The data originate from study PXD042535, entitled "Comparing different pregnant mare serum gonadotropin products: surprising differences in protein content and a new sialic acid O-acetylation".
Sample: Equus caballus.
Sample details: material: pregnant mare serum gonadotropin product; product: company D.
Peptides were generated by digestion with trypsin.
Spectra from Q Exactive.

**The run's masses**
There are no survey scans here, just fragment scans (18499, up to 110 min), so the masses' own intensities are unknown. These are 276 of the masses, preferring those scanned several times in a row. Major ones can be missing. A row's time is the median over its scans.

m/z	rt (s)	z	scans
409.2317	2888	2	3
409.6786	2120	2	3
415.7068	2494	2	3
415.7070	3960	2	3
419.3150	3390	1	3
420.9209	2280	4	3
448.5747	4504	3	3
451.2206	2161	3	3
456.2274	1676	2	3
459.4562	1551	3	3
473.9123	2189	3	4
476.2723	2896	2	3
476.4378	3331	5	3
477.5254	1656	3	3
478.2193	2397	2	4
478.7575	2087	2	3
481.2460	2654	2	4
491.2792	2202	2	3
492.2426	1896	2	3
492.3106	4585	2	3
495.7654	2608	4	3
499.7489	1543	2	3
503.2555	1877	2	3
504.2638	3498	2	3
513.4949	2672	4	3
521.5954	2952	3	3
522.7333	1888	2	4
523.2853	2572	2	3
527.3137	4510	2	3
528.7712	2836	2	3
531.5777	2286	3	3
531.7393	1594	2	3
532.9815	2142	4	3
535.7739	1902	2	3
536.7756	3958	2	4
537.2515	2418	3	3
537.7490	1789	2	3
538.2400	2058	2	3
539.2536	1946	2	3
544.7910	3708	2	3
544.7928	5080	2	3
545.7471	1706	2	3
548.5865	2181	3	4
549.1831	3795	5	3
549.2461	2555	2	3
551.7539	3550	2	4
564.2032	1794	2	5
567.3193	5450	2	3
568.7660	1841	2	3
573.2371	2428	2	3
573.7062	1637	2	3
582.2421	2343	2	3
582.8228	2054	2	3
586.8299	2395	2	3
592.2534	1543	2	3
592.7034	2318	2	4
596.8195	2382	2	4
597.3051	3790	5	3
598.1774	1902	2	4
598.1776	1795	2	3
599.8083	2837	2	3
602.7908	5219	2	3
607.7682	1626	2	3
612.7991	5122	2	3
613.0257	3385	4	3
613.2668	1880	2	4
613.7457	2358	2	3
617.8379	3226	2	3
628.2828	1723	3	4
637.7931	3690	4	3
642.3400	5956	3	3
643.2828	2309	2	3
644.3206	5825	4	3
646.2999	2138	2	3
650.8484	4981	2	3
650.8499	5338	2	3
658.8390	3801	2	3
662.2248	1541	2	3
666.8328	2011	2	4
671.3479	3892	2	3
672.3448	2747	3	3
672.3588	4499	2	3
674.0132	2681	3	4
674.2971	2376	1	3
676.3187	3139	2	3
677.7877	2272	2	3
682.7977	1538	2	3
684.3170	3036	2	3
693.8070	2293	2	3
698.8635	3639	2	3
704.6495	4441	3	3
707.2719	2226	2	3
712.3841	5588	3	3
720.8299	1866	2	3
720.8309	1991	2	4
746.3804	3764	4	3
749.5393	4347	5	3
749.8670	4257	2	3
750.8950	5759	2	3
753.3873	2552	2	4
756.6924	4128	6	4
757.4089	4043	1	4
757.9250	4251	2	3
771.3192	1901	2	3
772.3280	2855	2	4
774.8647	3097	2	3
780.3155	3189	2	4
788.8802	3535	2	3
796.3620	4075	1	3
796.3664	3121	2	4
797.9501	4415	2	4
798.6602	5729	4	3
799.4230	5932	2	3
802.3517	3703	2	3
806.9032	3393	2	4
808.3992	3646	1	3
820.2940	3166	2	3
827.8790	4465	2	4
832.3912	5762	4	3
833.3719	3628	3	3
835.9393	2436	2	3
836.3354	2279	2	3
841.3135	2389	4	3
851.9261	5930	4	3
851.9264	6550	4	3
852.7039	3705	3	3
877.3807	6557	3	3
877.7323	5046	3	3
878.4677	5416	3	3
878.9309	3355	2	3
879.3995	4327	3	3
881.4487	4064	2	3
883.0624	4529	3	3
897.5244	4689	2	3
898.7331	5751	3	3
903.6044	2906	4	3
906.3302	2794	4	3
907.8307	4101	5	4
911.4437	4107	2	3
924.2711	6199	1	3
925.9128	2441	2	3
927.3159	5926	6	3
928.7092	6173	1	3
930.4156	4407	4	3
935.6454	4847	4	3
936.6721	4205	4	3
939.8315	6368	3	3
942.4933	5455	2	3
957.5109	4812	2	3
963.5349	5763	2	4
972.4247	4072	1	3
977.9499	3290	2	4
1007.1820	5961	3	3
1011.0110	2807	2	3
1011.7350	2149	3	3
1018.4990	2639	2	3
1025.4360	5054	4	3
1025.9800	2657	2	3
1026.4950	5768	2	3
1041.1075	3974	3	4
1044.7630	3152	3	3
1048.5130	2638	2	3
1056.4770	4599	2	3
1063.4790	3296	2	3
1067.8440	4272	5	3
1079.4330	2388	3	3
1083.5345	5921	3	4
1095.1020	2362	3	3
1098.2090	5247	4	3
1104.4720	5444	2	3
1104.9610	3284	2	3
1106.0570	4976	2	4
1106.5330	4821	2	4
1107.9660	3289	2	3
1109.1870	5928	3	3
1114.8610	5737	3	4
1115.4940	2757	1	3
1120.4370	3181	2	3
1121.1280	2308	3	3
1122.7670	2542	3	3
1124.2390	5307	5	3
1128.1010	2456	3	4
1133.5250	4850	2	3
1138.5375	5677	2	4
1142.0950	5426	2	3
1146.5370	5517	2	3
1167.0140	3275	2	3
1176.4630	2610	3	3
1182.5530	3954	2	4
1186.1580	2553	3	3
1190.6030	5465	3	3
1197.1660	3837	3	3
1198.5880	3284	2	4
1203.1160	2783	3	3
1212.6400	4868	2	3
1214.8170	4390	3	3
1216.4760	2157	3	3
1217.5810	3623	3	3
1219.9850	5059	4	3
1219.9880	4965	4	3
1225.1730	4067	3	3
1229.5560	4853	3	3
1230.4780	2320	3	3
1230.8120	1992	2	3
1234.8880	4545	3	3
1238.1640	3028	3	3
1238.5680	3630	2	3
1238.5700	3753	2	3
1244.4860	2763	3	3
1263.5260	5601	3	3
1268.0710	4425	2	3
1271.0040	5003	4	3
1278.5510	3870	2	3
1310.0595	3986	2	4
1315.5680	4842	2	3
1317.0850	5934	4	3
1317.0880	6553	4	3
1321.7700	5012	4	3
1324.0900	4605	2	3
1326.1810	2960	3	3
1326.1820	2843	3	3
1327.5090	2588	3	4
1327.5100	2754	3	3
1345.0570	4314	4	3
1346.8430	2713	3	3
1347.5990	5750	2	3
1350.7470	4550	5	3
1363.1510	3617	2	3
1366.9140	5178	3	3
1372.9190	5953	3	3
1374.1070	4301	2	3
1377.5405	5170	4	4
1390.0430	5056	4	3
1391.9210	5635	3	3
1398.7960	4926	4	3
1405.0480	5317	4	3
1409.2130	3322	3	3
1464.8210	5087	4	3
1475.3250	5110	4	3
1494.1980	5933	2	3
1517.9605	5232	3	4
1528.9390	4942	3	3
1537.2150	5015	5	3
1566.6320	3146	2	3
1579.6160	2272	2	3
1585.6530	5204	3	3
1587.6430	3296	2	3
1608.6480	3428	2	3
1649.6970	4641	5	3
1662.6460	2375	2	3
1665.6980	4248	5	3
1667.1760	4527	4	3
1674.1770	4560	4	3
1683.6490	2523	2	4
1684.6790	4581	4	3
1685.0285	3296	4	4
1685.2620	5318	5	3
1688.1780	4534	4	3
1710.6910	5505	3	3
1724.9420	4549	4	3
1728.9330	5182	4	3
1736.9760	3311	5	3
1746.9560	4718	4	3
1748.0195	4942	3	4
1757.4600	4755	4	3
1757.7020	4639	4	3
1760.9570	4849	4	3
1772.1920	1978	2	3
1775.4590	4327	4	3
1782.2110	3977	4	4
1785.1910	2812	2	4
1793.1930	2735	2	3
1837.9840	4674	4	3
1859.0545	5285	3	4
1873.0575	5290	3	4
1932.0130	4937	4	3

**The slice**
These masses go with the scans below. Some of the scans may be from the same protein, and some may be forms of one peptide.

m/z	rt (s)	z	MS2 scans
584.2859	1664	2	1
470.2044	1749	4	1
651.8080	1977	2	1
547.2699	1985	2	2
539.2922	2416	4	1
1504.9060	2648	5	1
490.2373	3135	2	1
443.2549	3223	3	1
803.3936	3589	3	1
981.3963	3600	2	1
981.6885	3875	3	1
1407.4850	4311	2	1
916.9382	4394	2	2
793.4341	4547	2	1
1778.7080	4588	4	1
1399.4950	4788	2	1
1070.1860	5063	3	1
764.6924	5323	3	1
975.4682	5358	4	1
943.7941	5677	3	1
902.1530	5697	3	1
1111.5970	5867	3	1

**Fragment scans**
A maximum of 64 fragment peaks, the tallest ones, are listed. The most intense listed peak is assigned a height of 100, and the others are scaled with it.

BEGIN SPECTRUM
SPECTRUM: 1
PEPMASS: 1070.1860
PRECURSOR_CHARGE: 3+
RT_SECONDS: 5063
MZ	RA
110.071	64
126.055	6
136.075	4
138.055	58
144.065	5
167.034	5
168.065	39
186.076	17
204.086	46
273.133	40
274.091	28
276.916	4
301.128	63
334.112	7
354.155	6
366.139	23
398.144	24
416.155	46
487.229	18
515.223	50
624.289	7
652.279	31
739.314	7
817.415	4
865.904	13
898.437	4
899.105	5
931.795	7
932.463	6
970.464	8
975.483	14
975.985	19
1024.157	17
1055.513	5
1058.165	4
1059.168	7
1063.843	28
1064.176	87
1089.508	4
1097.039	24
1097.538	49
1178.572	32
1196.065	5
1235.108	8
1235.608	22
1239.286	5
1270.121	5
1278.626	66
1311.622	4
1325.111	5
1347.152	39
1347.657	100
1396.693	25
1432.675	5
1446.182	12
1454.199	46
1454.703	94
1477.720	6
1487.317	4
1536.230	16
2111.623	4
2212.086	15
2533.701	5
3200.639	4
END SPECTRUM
Annotated peaks: none made
Possible sequences: unknown
Part of the spectrum fits: HYDVHSLYGWSQTRPTYEAVQEVTGQR [z=3] - 301.13 is b2 | 416.16 is b3 | 515.22 is b4 | 652.28 is b5 | 739.31 is b6 | 817.42 is y7 | 1477.72 is y13

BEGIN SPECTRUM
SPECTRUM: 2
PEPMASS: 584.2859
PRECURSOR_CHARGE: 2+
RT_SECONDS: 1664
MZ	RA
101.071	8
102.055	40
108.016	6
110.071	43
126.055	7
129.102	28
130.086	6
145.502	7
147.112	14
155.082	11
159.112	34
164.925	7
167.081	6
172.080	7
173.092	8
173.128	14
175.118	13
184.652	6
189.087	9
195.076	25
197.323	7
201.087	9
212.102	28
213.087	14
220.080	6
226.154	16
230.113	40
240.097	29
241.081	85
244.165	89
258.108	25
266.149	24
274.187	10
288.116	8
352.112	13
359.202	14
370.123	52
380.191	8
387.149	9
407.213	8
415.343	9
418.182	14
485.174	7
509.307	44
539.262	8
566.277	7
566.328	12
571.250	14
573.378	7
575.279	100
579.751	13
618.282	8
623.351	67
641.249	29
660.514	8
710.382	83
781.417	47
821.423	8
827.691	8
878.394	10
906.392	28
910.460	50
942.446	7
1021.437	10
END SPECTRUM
Annotated peaks: 147.11 is y1 | 244.17 is y2 | 509.31 is y5 | 566.33 is y6 | 623.35 is y7 | 710.38 is y8 | 781.42 is y9 | 910.46 is y10 | 258.11 is b2 | 387.15 is b3 | 129.10 is y1-H2O | 130.09 is y1-NH3 | 226.15 is y2-H2O | 240.10 is b2-H2O | 241.08 is b2-NH3 | 370.12 is b3-NH3 | 641.25 is b7-H2O | 906.39 is b10-H2O | 101.07 is a1 | 230.11 is a2 | 575.28 is parent-H2O^2+ | 155.08 is int GP | 173.09 is int EA-CO | 201.09 is int EA | 212.10 is int GGP | 266.15 is int PPA | 102.06 is imm. E
Possible sequences:
1) QEEASGGPPAPK, probability 99%
From: Vasodilator-stimulated phosphoprotein (VASP, F6VZY5)

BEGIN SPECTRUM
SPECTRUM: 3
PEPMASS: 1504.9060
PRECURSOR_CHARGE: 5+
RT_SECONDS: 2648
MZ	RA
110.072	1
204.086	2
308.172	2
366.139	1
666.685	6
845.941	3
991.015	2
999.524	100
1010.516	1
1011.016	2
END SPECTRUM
Annotated peaks: none made
Possible sequences: not identified

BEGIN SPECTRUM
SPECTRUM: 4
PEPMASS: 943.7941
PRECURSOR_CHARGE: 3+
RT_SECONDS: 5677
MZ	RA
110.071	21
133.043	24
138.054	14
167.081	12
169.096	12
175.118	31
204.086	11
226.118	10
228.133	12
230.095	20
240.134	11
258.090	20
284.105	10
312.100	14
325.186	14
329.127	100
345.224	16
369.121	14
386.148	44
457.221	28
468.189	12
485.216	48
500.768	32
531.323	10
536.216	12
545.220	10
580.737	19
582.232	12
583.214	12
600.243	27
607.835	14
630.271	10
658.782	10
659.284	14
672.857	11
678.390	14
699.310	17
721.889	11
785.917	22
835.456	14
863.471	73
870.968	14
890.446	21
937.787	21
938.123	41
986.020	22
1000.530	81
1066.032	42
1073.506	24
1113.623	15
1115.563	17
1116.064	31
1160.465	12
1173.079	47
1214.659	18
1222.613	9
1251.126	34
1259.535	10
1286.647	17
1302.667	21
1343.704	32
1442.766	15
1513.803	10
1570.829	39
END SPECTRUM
Annotated peaks: 175.12 is y1 | 345.22 is y3 | 531.32 is y5 | 678.39 is y6 | 863.47 is y8 | 1000.53 is y9 | 500.77 is y9^2+ | 1113.62 is y10 | 1214.66 is y11 | 607.84 is y11^2+ | 1343.70 is y12 | 1442.77 is y13 | 721.89 is y13^2+ | 1513.80 is y14 | 1570.83 is y15 | 785.92 is y15^2+ | 835.46 is y16^2+ | 870.97 is y17^2+ | 986.02 is y19^2+ | 1066.03 is y20^2+ | 1115.56 is y21^2+ | 1173.08 is y22^2+ | 1222.61 is y23^2+ | 1251.13 is y24^2+ | 1286.65 is y25^2+ | 890.45 is y26^3+ | 258.09 is b2 | 329.13 is b3 | 386.15 is b4 | 485.22 is b5 | 600.24 is b6 | 699.31 is b7 | 1160.47 is b11 | 1259.54 is b12 | 582.23 is b6-H2O | 133.04 is a1 | 230.10 is a2 | 457.22 is a5 | 937.79 is parent-H2O^3+ | 938.12 is parent-NH3^3+ | 169.10 is int PA | 226.12 is int PAG | 228.13 is int AGV | 325.19 is int PAGV | 110.07 is imm. H | 1116.06 is y21^2+ 13C
Possible sequences:
1) C(+57.02)PAGVDVC(+57.02)TEAVGAVETIHGQFSVAVR, probability 99%
From: Ly6/PLAUR domain-containing protein 3 (LYPD3, F6T8J7)

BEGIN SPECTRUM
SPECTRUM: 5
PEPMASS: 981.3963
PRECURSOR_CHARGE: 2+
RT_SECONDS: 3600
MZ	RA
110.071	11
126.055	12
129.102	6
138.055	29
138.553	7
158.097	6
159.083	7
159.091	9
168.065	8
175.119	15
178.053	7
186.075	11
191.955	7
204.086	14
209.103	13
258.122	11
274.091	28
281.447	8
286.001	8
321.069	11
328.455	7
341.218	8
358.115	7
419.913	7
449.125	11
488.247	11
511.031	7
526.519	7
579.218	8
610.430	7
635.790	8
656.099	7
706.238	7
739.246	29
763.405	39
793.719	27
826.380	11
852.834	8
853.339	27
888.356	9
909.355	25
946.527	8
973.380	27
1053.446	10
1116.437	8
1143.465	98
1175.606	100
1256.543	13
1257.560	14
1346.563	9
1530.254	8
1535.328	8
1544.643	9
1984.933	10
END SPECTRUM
Annotated peaks: 175.12 is y1 | 579.22 is y4 | 739.25 is y5 | 909.36 is y7 | 1143.47 is y9 | 1256.54 is y10 | 1544.64 is y12 | 852.83 is y13^2+ | 888.36 is y14^2+ | 258.12 is b2 | 706.24 is b5 | 1053.45 is b8 | 449.13 is int C(+57.02)C(+57.02)Q | 110.07 is imm. H | 159.09 is imm. W
Possible sequences:
1) WAC(+57.02)C(+57.02)QLPHAVC(+57.02)C(+57.02)EDR, probability 99%
From: Progranulin (GRN, F7AB03)

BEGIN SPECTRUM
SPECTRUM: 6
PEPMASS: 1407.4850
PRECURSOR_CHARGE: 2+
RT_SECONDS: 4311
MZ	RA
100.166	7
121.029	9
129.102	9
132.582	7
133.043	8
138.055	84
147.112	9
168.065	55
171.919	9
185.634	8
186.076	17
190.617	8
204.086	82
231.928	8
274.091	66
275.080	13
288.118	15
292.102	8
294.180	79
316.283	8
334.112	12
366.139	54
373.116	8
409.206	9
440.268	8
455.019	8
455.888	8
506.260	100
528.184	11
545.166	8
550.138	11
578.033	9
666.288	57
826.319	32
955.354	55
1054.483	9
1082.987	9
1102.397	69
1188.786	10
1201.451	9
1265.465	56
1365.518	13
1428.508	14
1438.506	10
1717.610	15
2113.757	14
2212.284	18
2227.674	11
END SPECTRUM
Annotated peaks: 147.11 is y1 | 294.18 is y2 | 409.21 is y3 | 506.26 is y4 | 666.29 is y5 | 826.32 is y6 | 955.35 is y7 | 1102.40 is y8 | 1265.47 is y9 | 288.12 is b3 | 129.10 is y1-H2O | 545.17 is b5-NH3 | 275.08 is int C(+57.02)N | 373.12 is int C(+57.02)PD | 550.14 is int C(+57.02)NC(+57.02)D | 133.04 is imm. C(cam)
Possible sequences:
1) DATC(+57.02)NC(+57.02)DFNC(+57.02)QYYM(+15.99)EC(+57.02)C(+57.02)PDFK, probability 99%
From: SMB domain-containing protein (F6VTD3)

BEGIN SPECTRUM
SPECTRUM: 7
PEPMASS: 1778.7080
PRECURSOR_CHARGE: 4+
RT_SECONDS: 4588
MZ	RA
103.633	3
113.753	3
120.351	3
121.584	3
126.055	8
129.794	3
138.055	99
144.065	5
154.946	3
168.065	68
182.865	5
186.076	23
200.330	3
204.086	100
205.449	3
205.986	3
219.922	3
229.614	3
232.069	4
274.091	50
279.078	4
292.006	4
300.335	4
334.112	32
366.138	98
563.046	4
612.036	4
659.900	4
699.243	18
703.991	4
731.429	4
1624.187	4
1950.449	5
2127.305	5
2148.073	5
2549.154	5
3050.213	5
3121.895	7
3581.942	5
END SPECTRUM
Annotated peaks: none made
Possible sequences: unassigned

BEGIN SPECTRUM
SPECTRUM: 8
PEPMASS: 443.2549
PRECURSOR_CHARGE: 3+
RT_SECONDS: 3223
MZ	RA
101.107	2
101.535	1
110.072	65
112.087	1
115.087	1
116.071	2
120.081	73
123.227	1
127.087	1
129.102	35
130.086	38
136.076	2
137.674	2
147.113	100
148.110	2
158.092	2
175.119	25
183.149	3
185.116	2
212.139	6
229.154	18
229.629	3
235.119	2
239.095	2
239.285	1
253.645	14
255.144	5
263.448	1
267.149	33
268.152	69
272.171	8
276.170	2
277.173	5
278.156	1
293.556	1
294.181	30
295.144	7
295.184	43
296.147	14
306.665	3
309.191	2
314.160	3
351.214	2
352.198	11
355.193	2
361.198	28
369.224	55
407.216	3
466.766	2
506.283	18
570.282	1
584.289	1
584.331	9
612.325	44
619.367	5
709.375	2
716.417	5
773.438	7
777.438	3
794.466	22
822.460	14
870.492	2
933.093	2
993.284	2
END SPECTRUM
Annotated peaks: 175.12 is y1 | 272.17 is y2 | 369.22 is y3 | 185.12 is y3^2+ | 506.28 is y4 | 253.65 is y4^2+ | 619.37 is y5 | 716.42 is y6 | 773.44 is y7 | 870.49 is y8 | 361.20 is b3 | 229.63 is b4^2+ | 278.16 is b5^2+ | 612.33 is b6 | 306.67 is b6^2+ | 709.38 is b7 | 355.19 is b7^2+ | 822.46 is b8 | 158.09 is y1-NH3 | 255.14 is y2-NH3 | 351.21 is y3-H2O | 352.20 is y3-NH3 | 584.33 is a6 | 794.47 is a8 | 235.12 is int HP | 110.07 is imm. H | 112.09 is imm. R-NH3 | 120.08 is imm. F
Possible sequences:
1) RFGPPGPLHPPR, probability 90%
From: Inter-alpha-trypsin inhibitor heavy chain 4 (ITIH4, A0A3Q2H3F6)

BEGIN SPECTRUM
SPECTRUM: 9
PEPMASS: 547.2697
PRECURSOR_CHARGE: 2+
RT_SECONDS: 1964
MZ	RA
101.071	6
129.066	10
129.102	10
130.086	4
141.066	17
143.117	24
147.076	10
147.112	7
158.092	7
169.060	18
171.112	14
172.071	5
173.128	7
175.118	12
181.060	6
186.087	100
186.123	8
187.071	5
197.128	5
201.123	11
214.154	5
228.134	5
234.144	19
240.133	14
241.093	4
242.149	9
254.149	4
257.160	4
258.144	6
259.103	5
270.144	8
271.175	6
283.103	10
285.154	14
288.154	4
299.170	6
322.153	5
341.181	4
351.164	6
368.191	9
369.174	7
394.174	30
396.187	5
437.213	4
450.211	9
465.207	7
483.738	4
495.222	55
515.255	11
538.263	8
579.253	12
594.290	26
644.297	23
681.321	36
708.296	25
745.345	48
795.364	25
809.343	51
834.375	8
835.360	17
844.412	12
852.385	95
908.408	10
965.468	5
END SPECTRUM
Annotated peaks: 147.11 is y1 | 234.14 is y2 | 394.17 is y3 | 495.22 is y4 | 594.29 is y5 | 681.32 is y6 | 795.36 is y7 | 852.39 is y8 | 965.47 is y9 | 129.07 is b2 | 242.15 is b3 | 299.17 is b4 | 129.10 is y1-H2O | 130.09 is y1-NH3 | 834.38 is y8-H2O | 835.36 is y8-NH3 | 396.19 is b5-NH3 | 101.07 is a2 | 214.15 is a3 | 271.18 is a4 | 538.26 is parent-H2O^2+ | 228.13 is int GIG | 241.09 is int GNS-H2O | 259.10 is int GNS | 270.14 is int SVT-H2O | 285.15 is int IGN | 288.15 is int SVT
Possible sequences:
1) AGIGNSVTC(+57.02)SK, probability 99%
From: Beta defensin 3 (defb3, Q0W9Q0)

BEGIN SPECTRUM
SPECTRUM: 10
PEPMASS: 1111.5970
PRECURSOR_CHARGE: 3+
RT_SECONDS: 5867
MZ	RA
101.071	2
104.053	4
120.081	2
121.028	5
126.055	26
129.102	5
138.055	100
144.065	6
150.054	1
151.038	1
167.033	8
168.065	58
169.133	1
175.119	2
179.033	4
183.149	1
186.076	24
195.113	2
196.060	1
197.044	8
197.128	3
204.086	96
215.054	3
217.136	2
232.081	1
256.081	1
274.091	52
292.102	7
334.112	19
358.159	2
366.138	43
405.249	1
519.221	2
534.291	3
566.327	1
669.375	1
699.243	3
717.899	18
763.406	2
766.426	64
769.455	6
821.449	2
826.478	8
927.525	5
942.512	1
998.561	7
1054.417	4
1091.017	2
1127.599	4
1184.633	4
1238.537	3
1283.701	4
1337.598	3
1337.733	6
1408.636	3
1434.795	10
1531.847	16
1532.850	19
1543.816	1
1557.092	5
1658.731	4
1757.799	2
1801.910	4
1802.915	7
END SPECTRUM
Annotated peaks: 175.12 is y1 | 769.46 is y7 | 826.48 is y8 | 927.53 is y9 | 998.56 is y10 | 1127.60 is y11 | 1337.73 is y13 | 669.38 is y13^2+ | 1434.80 is y14 | 717.90 is y14^2+ | 1531.85 is y15 | 766.43 is y15^2+ | 942.51 is b8 | 1184.63 is b10 | 1283.70 is b11 | 1801.91 is b16 | 821.45 is y16-H2O^2+ | 763.41 is b14-NH3^2+ | 358.16 is int LED | 405.25 is int PPPL | 534.29 is int PPPLE | 101.07 is imm. Q | 104.05 is imm. M | 1532.85 is y15 13C | 1802.92 is b16 13C
Possible sequences:
1) LKELTLEDLEVTGTMQPPPLEATGPPLSSLR, probability 90%
From: Monocyte differentiation antigen CD14 (CD14, Q9TTT3)

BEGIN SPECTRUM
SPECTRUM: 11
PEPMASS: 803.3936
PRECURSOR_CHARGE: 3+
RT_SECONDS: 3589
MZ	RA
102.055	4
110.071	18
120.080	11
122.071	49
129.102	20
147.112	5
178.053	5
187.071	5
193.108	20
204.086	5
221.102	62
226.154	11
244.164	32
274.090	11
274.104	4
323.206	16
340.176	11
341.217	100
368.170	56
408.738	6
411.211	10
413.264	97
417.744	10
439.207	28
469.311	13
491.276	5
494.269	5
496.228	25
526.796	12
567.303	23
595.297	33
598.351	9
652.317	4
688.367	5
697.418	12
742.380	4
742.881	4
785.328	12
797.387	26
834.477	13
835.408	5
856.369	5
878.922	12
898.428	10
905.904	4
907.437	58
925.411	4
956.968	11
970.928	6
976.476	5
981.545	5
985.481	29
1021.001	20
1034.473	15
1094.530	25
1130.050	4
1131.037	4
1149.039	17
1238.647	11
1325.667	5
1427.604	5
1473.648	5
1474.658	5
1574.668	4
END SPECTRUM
Annotated peaks: none made
Possible sequences: not identified

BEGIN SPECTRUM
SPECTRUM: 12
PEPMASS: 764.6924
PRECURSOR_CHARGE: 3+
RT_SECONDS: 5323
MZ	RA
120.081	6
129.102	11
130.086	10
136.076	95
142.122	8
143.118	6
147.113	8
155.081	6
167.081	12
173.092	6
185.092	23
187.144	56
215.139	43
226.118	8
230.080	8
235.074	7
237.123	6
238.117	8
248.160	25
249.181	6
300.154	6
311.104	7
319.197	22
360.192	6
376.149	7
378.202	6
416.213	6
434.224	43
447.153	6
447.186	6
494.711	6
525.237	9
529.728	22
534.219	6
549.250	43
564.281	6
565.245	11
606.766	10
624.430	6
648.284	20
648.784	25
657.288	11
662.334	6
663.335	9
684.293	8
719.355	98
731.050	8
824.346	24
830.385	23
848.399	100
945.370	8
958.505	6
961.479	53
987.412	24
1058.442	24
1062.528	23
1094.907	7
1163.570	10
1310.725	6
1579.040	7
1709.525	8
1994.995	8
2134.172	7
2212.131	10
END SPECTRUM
Annotated peaks: none made
Possible sequences: not identified

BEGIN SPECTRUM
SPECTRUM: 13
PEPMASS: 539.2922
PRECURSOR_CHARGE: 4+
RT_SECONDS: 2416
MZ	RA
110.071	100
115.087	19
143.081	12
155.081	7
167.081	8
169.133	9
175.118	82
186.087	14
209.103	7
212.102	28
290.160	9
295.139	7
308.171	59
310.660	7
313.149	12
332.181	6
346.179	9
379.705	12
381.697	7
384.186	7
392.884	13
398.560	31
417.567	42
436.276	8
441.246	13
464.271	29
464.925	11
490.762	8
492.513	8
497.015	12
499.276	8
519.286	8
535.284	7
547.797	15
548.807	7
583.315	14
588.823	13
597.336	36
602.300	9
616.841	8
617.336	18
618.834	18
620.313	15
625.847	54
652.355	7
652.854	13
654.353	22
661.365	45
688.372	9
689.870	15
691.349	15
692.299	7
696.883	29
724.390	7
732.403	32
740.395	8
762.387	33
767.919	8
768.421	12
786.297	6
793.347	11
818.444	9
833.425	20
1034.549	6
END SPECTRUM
Annotated peaks: none made
Possible sequences: no reliable match

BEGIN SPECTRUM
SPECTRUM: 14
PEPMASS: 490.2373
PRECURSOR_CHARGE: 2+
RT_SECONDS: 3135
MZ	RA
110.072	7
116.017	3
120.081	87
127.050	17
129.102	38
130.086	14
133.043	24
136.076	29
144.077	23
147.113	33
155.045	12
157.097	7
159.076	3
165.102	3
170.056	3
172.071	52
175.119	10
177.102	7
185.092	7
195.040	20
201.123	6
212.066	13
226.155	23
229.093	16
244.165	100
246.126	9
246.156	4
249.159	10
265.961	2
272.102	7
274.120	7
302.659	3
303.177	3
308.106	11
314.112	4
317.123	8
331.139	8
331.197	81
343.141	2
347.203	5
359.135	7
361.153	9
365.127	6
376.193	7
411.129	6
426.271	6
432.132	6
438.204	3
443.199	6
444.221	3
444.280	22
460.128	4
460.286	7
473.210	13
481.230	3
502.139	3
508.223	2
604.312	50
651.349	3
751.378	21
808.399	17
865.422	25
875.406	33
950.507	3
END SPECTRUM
Annotated peaks: 147.11 is y1 | 244.17 is y2 | 331.20 is y3 | 444.28 is y4 | 604.31 is y5 | 302.66 is y5^2+ | 751.38 is y6 | 376.19 is y6^2+ | 808.40 is y7 | 865.42 is y8 | 172.07 is b2 | 229.09 is b3 | 129.10 is y1-H2O | 130.09 is y1-NH3 | 226.16 is y2-H2O | 426.27 is y4-H2O | 155.05 is b2-NH3 | 212.07 is b3-NH3 | 359.14 is b4-NH3 | 144.08 is a2 | 481.23 is parent-H2O^2+ | 157.10 is int SP-CO | 185.09 is int SP | 201.12 is int IS | 246.13 is int C(+57.02)I-CO | 274.12 is int C(+57.02)I | 308.11 is int FC(+57.02) | 343.14 is int C(+57.02)IS-H2O | 361.15 is int C(+57.02)IS | 365.13 is int GFC(+57.02) | 508.22 is int FC(+57.02)IS | 120.08 is imm. F | 133.04 is imm. C(cam)
Possible sequences:
1) NGGFC(+57.02)ISPK, probability 99%
From: Beta defensin 3 (defb3, Q0W9Q0)

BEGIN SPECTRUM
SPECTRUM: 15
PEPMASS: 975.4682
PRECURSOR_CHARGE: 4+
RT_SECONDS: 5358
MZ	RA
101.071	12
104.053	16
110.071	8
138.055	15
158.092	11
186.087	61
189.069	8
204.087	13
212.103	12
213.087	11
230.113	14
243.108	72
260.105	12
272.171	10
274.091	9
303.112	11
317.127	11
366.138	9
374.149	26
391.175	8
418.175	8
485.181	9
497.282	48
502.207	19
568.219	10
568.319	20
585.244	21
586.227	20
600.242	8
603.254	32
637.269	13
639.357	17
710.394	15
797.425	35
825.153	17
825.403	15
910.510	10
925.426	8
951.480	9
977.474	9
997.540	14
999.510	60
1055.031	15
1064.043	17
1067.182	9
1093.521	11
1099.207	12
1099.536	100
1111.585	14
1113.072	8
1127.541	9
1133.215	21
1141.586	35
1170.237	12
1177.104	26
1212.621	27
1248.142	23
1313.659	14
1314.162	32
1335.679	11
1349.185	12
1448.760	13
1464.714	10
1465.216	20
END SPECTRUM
Annotated peaks: 272.17 is y2 | 497.28 is y5 | 568.32 is y6 | 639.36 is y7 | 710.39 is y8 | 797.43 is y9 | 910.51 is y10 | 997.54 is y11 | 1111.59 is y12 | 1335.68 is y14 | 1448.76 is y15 | 999.51 is y20^2+ | 1113.07 is y22^2+ | 1141.59 is y23^2+ | 1177.10 is y24^2+ | 1212.62 is y25^2+ | 1248.14 is y26^2+ | 1313.66 is y27^2+ | 1349.19 is y28^2+ | 1464.71 is y30^2+ | 1067.18 is y33^3+ | 1099.54 is y34^3+ | 1133.22 is y35^3+ | 186.09 is b2 | 243.11 is b3 | 374.15 is b4 | 502.21 is b5 | 603.25 is b6 | 1055.03 is y21-NH3^2+ | 485.18 is b5-NH3 | 585.24 is b6-H2O | 586.23 is b6-NH3 | 158.09 is a2 | 189.07 is int GM | 212.10 is int QT-H2O | 213.09 is int PN(+0.98) | 230.11 is int QT | 260.11 is int MQ | 303.11 is int C(+57.02)AA | 317.13 is int GMQ | 418.18 is int GMQT | 600.24 is int PN(+0.98)GVC(+57.02)A | 101.07 is imm. Q | 104.05 is imm. M | 110.07 is imm. H | 1314.16 is y27^2+ 13C | 1465.22 is y30^2+ 13C
Possible sequences:
1) NAGMQTPN(+0.98)GVC(+57.02)AAMAAAGVQPHSLDLSHNSLSAAAPGAPR, probability 75%
2) NAGMQTPNGVC(+57.02)AAMAAAGVQPHSLDLSHNSLSAAAPGAPR via the M+1 peak, probability 15%
From: Monocyte differentiation antigen CD14 (CD14, Q9TTT3)

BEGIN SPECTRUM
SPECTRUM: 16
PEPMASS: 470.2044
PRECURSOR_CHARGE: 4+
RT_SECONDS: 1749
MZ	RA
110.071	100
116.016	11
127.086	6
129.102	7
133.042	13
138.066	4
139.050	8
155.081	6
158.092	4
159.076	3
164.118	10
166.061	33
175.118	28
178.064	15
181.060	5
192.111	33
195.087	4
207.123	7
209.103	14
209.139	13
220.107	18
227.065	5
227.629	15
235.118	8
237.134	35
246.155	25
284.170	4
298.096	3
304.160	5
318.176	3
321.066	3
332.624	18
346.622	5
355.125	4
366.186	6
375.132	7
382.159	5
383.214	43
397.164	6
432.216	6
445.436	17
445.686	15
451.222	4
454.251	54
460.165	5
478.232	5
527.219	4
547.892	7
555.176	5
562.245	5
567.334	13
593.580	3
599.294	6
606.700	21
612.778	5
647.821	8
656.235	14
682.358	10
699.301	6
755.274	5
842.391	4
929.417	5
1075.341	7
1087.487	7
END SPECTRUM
Annotated peaks: 175.12 is y1 | 246.16 is y2 | 383.21 is y3 | 192.11 is y3^2+ | 454.25 is y4 | 227.63 is y4^2+ | 567.33 is y5 | 284.17 is y5^2+ | 682.36 is y6 | 842.39 is y7 | 929.42 is y8 | 1087.49 is y10 | 612.78 is y11^2+ | 547.89 is y14^3+ | 593.58 is y15^3+ | 445.44 is y15^4+ | 237.13 is b2 | 397.16 is b3 | 656.24 is b11^2+ | 158.09 is y1-NH3 | 366.19 is y3-NH3 | 209.14 is a2 | 159.08 is int GT | 195.09 is int HG | 207.12 is int PH-CO | 209.10 is int AH | 235.12 is int PH | 298.10 is int HC(+57.02) | 321.07 is int C(+57.02)C(+57.02) | 555.18 is int HC(+57.02)C(+57.02)P | 110.07 is imm. H | 133.04 is imm. C(cam) | 445.69 is y15^4+ 13C
Possible sequences:
1) VHC(+57.02)C(+57.02)PHGTSC(+57.02)DLAHAR, probability 99%
From: Progranulin (GRN, F7AB03)

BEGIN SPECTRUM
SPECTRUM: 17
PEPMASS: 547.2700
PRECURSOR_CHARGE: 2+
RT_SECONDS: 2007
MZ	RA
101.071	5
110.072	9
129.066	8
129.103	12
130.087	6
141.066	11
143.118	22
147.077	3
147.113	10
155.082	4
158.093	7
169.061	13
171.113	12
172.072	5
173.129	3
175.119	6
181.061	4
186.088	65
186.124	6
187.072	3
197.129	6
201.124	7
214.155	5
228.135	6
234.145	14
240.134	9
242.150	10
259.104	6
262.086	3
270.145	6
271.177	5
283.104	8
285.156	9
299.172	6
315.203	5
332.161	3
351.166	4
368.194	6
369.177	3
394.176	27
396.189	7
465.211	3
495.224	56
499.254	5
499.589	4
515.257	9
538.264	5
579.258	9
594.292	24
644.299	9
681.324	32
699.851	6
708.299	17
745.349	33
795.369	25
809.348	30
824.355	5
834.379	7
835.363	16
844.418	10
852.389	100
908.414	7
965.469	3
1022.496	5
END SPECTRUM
The same precursor as scan 9. The peaks in common include that scan's y2, y3, y4, y5, y6, y7, y8 and y9.
Annotated peaks: 147.11 is y1 | 234.15 is y2 | 394.18 is y3 | 495.22 is y4 | 594.29 is y5 | 681.32 is y6 | 795.37 is y7 | 852.39 is y8 | 965.47 is y9 | 1022.50 is y10 | 129.07 is b2 | 242.15 is b3 | 299.17 is b4 | 129.10 is y1-H2O | 130.09 is y1-NH3 | 332.16 is y6-H2O^2+ | 834.38 is y8-H2O | 835.36 is y8-NH3 | 396.19 is b5-NH3 | 101.07 is a2 | 214.16 is a3 | 271.18 is a4 | 538.26 is parent-H2O^2+ | 143.12 is int GI-CO | 171.11 is int GI | 172.07 is int GN | 173.13 is int VT-CO | 201.12 is int VT | 228.14 is int GIG | 259.10 is int GNS | 262.09 is int TC(+57.02) | 285.16 is int IGN
Possible sequences:
1) AGIGNSVTC(+57.02)SK, probability 99%
From: Beta defensin 3 (defb3, Q0W9Q0)

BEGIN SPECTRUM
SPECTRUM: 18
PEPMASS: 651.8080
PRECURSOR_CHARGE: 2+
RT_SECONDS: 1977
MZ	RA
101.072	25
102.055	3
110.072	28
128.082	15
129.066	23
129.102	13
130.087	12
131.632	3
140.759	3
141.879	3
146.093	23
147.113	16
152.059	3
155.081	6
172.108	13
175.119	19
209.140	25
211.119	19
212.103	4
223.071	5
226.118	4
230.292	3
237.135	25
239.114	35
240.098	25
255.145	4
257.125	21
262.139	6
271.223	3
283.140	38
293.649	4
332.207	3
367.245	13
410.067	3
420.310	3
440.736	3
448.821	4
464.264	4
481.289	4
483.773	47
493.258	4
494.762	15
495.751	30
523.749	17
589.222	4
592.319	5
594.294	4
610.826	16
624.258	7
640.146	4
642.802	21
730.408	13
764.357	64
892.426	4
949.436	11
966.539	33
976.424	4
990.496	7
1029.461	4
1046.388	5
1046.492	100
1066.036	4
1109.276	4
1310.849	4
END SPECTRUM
Annotated peaks: 175.12 is y1 | 764.36 is y6 | 949.44 is y8 | 1046.49 is y9 | 523.75 is y9^2+ | 257.13 is b2 | 1029.46 is y9-NH3 | 239.11 is b2-H2O | 240.10 is b2-NH3 | 101.07 is a1 | 642.80 is parent-H2O^2+ | 283.14 is int QPG | 102.06 is imm. E
Possible sequences:
1) QQPGQPEYAER, probability 90%
From: Vasodilator-stimulated phosphoprotein (VASP, F6VZY5)

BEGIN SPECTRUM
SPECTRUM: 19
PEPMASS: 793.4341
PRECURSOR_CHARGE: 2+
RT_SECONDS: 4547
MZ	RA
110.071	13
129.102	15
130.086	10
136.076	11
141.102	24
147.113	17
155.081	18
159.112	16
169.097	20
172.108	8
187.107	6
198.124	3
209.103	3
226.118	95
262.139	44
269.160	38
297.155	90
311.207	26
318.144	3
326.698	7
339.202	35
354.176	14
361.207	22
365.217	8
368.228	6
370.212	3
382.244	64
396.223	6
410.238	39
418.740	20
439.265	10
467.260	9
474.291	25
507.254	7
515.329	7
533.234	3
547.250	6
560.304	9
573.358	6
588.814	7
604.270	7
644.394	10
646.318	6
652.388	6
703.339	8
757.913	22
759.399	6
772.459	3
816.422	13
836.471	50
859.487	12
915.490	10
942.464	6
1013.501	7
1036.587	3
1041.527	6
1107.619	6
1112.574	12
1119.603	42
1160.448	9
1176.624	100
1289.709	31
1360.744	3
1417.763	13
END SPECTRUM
Annotated peaks: 147.11 is y1 | 262.14 is y2 | 361.21 is y3 | 474.29 is y4 | 573.36 is y5 | 644.39 is y6 | 772.46 is y7 | 859.49 is y8 | 1119.60 is y10 | 560.30 is y10^2+ | 1176.62 is y11 | 588.81 is y11^2+ | 1289.71 is y12 | 1360.74 is y13 | 1417.76 is y14 | 757.91 is y15^2+ | 169.10 is b2 | 226.12 is b3 | 297.16 is b4 | 410.24 is b5 | 467.26 is b6 | 942.46 is b10 | 1013.50 is b11 | 1112.57 is b12 | 129.10 is y1-H2O | 130.09 is y1-NH3 | 141.10 is a2 | 198.12 is a3 | 269.16 is a4 | 382.24 is a5 | 439.27 is a6 | 155.08 is int PG | 318.14 is int GPY | 339.20 is int PGAI | 396.22 is int PGAIG | 547.25 is int PYSQA | 646.32 is int PYSQAV | 136.08 is imm. Y
Possible sequences:
1) APGAIGPYSQAVLVDK, probability 99%
From: 2-iminobutanoate/2-iminopropanoate deaminase (LOC100147364, F7A6J6)
Apparently also in the isolation window: SVDEYKDC(+57.02)YLASIPSHAVVAR [z=3] - 187.11 is b2 | 515.33 is y5 | 652.39 is y6 | 836.47 is y8 | 1036.59 is y10 | 1107.62 is y11 | 1160.45 is b9

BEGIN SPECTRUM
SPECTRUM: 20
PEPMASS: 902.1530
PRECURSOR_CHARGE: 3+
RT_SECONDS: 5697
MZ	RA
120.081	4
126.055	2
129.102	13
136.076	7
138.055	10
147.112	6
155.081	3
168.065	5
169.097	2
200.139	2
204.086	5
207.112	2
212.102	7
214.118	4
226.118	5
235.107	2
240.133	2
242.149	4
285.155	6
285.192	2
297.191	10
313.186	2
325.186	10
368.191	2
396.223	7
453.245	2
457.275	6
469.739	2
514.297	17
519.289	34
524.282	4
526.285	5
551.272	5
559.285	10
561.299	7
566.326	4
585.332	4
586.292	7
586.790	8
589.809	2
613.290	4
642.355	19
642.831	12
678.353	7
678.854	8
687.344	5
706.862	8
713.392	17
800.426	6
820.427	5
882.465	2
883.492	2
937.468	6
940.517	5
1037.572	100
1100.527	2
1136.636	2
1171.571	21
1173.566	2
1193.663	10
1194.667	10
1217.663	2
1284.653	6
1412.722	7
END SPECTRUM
Annotated peaks: 147.11 is y1 | 457.28 is y5 | 514.30 is y6 | 585.33 is y7 | 642.36 is y8 | 713.39 is y9 | 883.49 is y11 | 940.52 is y12 | 1037.57 is y13 | 519.29 is y13^2+ | 1136.64 is y14 | 1193.66 is y15 | 235.11 is b2 | 559.29 is b6 | 687.34 is b8 | 800.43 is b9 | 1100.53 is b13 | 1171.57 is b14 | 1284.65 is b15 | 1412.72 is b17 | 129.10 is y1-H2O | 200.14 is y2-H2O | 207.11 is a2 | 155.08 is int PG | 169.10 is int AP | 212.10 is int PGG | 214.12 is int GVG | 226.12 is int PAG | 240.13 is int APA | 242.15 is int GAL | 285.16 is int AGVG | 313.19 is int AGAL | 325.19 is int PAGV | 396.22 is int PGGLA | 453.25 is int PAGVGA | 136.08 is imm. Y | 1194.67 is y15 13C
Possible sequences:
1) YAPAGVGALGDAGALAGVGVPGGLAGAGPAAAK, probability 99%
From: Elastin (ELN, A0A5F5PZQ7)

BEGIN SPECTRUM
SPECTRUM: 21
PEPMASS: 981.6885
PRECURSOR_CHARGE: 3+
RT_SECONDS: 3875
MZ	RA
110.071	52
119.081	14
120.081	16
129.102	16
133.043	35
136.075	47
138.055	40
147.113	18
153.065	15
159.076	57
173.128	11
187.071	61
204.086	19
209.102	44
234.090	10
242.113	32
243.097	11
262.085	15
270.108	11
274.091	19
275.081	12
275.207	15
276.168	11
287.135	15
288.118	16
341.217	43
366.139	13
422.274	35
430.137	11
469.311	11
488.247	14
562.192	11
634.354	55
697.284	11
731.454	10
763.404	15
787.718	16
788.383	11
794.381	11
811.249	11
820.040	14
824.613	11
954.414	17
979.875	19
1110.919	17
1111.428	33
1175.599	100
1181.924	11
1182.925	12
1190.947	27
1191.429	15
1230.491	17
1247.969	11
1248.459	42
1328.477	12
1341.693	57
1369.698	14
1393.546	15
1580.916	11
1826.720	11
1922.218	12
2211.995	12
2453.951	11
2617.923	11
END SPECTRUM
Annotated peaks: 147.11 is y1 | 275.21 is y2 | 422.27 is y3 | 634.35 is y5 | 794.38 is y6 | 954.41 is y7 | 1230.49 is y9 | 1393.55 is y10 | 697.28 is y10^2+ | 979.88 is y14^2+ | 1110.92 is y16^2+ | 1190.95 is y17^2+ | 1248.46 is y18^2+ | 1328.48 is y19^2+ | 187.07 is b2 | 288.12 is b3 | 129.10 is y1-H2O | 1826.72 is y13-H2O | 1181.92 is y17-H2O^2+ | 270.11 is b3-H2O | 430.14 is b4-H2O | 159.08 is a2 | 488.25 is int PDFK | 120.08 is imm. F | 133.04 is imm. C(cam) | 136.08 is imm. Y | 1111.43 is y16^2+ 13C
Possible sequences:
1) DATC(+57.02)N(+0.98)C(+57.02)DFNC(+57.02)QYYM(+15.99)EC(+57.02)C(+57.02)PDFKK, probability 55%
2) DATC(+57.02)NC(+57.02)DFN(+0.98)C(+57.02)QYYM(+15.99)EC(+57.02)C(+57.02)PDFKK, probability 25%
3) DATC(+57.02)NC(+57.02)DFNC(+57.02)Q(+0.98)YYM(+15.99)EC(+57.02)C(+57.02)PDFKK, probability 5%
4) another sequence or form, probability 15%
From: SMB domain-containing protein (F6VTD3)

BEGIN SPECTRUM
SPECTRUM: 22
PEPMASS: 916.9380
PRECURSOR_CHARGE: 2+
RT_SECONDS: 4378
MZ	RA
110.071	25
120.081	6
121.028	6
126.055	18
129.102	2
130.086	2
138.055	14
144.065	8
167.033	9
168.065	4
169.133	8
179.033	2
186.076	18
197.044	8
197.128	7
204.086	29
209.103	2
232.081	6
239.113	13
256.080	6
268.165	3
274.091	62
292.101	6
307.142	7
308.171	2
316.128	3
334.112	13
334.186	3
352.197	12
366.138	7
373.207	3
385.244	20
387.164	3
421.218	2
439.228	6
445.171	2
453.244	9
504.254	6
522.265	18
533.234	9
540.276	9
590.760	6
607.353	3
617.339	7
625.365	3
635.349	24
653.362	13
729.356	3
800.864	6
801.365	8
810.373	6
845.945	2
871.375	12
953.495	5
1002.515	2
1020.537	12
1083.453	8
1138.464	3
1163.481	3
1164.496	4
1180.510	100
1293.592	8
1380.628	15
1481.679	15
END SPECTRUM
Annotated peaks: 871.38 is y6 | 1083.45 is y8 | 1180.51 is y9 | 590.76 is y9^2+ | 1293.59 is y10 | 1380.63 is y11 | 1481.68 is y12 | 352.20 is b3 | 453.24 is b4 | 540.28 is b5 | 653.36 is b6 | 533.23 is y8-H2O^2+ | 1163.48 is y9-NH3 | 800.86 is y13-H2O^2+ | 801.37 is y13-NH3^2+ | 197.13 is b2-H2O | 334.19 is b3-H2O | 522.27 is b5-H2O | 635.35 is b6-H2O | 625.37 is a6 | 239.11 is int TH | 439.23 is int HTSL | 110.07 is imm. H
Possible sequences:
1) LTHTSLPPDMYEC(+57.02)LR, probability 90%
From: Lumican (LUM, A0A9L0T021)

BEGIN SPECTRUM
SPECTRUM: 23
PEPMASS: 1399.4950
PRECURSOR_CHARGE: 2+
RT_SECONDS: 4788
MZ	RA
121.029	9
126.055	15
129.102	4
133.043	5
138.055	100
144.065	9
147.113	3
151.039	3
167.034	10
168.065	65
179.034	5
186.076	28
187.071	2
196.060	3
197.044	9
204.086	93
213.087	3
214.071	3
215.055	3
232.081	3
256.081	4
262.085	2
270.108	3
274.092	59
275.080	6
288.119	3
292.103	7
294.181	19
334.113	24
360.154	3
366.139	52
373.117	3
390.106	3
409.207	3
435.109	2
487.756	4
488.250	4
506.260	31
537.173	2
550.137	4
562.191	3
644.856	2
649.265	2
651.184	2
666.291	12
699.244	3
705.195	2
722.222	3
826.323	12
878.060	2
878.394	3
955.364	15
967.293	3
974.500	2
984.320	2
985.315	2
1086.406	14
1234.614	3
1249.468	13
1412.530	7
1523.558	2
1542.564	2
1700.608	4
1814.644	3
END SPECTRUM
Relative to scan 6, this peptide measures about 15.98 Da lighter. Shared peaks include that scan's b3, y1, y2, y3, y4, y5, y6 and y7. Moved by the same mass: that scan's y8 to 1086.41, y9 to 1249.47.
Annotated peaks: 147.11 is y1 | 294.18 is y2 | 409.21 is y3 | 506.26 is y4 | 666.29 is y5 | 826.32 is y6 | 955.36 is y7 | 1086.41 is y8 | 1249.47 is y9 | 1412.53 is y10 | 1700.61 is y12 | 187.07 is b2 | 288.12 is b3 | 562.19 is b5 | 722.22 is b6 | 984.32 is b8 | 129.10 is y1-H2O | 488.25 is y4-H2O | 649.27 is y5-NH3 | 1523.56 is y11-NH3 | 270.11 is b3-H2O | 705.20 is b6-NH3 | 967.29 is b8-NH3 | 360.15 is int PDF | 373.12 is int C(+57.02)PD | 390.11 is int NC(+57.02)D | 435.11 is int C(+57.02)NC(+57.02) | 537.17 is int NC(+57.02)DF | 550.14 is int C(+57.02)NC(+57.02)D | 133.04 is imm. C(cam) | 985.32 is b8 13C
Possible sequences:
1) DATC(+57.02)NC(+57.02)DFNC(+57.02)QYYMEC(+57.02)C(+57.02)PDFK, probability 99%
From: SMB domain-containing protein (F6VTD3)

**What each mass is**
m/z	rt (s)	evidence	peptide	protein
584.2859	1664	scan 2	QEEASGGPPAPK	VASP
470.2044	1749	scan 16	VHC(+57.02)C(+57.02)PHGTSC(+57.02)DLAHAR	GRN
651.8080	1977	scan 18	QQPGQPEYAER	VASP
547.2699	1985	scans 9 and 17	AGIGNSVTC(+57.02)SK	defb3
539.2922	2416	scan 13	not assigned	-
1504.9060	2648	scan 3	not assigned	-
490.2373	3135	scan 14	NGGFC(+57.02)ISPK	defb3
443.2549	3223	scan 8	RFGPPGPLHPPR	ITIH4
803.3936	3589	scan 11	not assigned	-
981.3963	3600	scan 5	WAC(+57.02)C(+57.02)QLPHAVC(+57.02)C(+57.02)EDR	GRN
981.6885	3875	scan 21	DATC(+57.02)N(+0.98)C(+57.02)DFNC(+57.02)QYYM(+15.99)EC(+57.02)C(+57.02)PDFKK (uncertain)	SMB domain-containing protein (F6VTD3)
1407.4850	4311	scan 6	DATC(+57.02)NC(+57.02)DFNC(+57.02)QYYM(+15.99)EC(+57.02)C(+57.02)PDFK	SMB domain-containing protein (F6VTD3)
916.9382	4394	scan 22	LTHTSLPPDMYEC(+57.02)LR	LUM
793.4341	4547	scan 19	APGAIGPYSQAVLVDK	2-iminobutanoate/2-iminopropanoate deaminase (F7A6J6)
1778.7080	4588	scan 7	not assigned	-
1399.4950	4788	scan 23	DATC(+57.02)NC(+57.02)DFNC(+57.02)QYYMEC(+57.02)C(+57.02)PDFK	SMB domain-containing protein (F6VTD3)
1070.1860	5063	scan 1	not assigned	-
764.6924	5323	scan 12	not assigned	-
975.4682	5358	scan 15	NAGMQTPN(+0.98)GVC(+57.02)AAMAAAGVQPHSLDLSHNSLSAAAPGAPR (uncertain)	CD14
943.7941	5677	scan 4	C(+57.02)PAGVDVC(+57.02)TEAVGAVETIHGQFSVAVR	LYPD3
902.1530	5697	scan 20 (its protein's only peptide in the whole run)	YAPAGVGALGDAGALAGVGVPGGLAGAGPAAAK	ELN (rests on one peptide)
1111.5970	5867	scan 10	LKELTLEDLEVTGTMQPPPLEATGPPLSSLR	CD14

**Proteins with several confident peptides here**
- Scans 2 and 18: 2 peptides of Vasodilator-stimulated phosphoprotein (VASP, F6VZY5). These scans cover residues 147-157 and 246-257 of its 385 residues.
- Scans 5 and 16: 2 peptides of Progranulin (GRN, F7AB03). These scans cover residues 169-184 and 465-479 of its 594 residues.
- Scans 6, 21 and 23: 2 peptides of SMB domain-containing protein (F6VTD3). These scans cover residues 41-62 of its 374 residues.
- Scans 9, 14 and 17: 2 peptides of Beta defensin 3 (defb3, Q0W9Q0). These scans cover residues 23-42 of its 64 residues.
- Scans 10 and 15: 2 peptides of Monocyte differentiation antigen CD14 (CD14, Q9TTT3). These scans cover residues 115-145 and 228-267 of its 369 residues.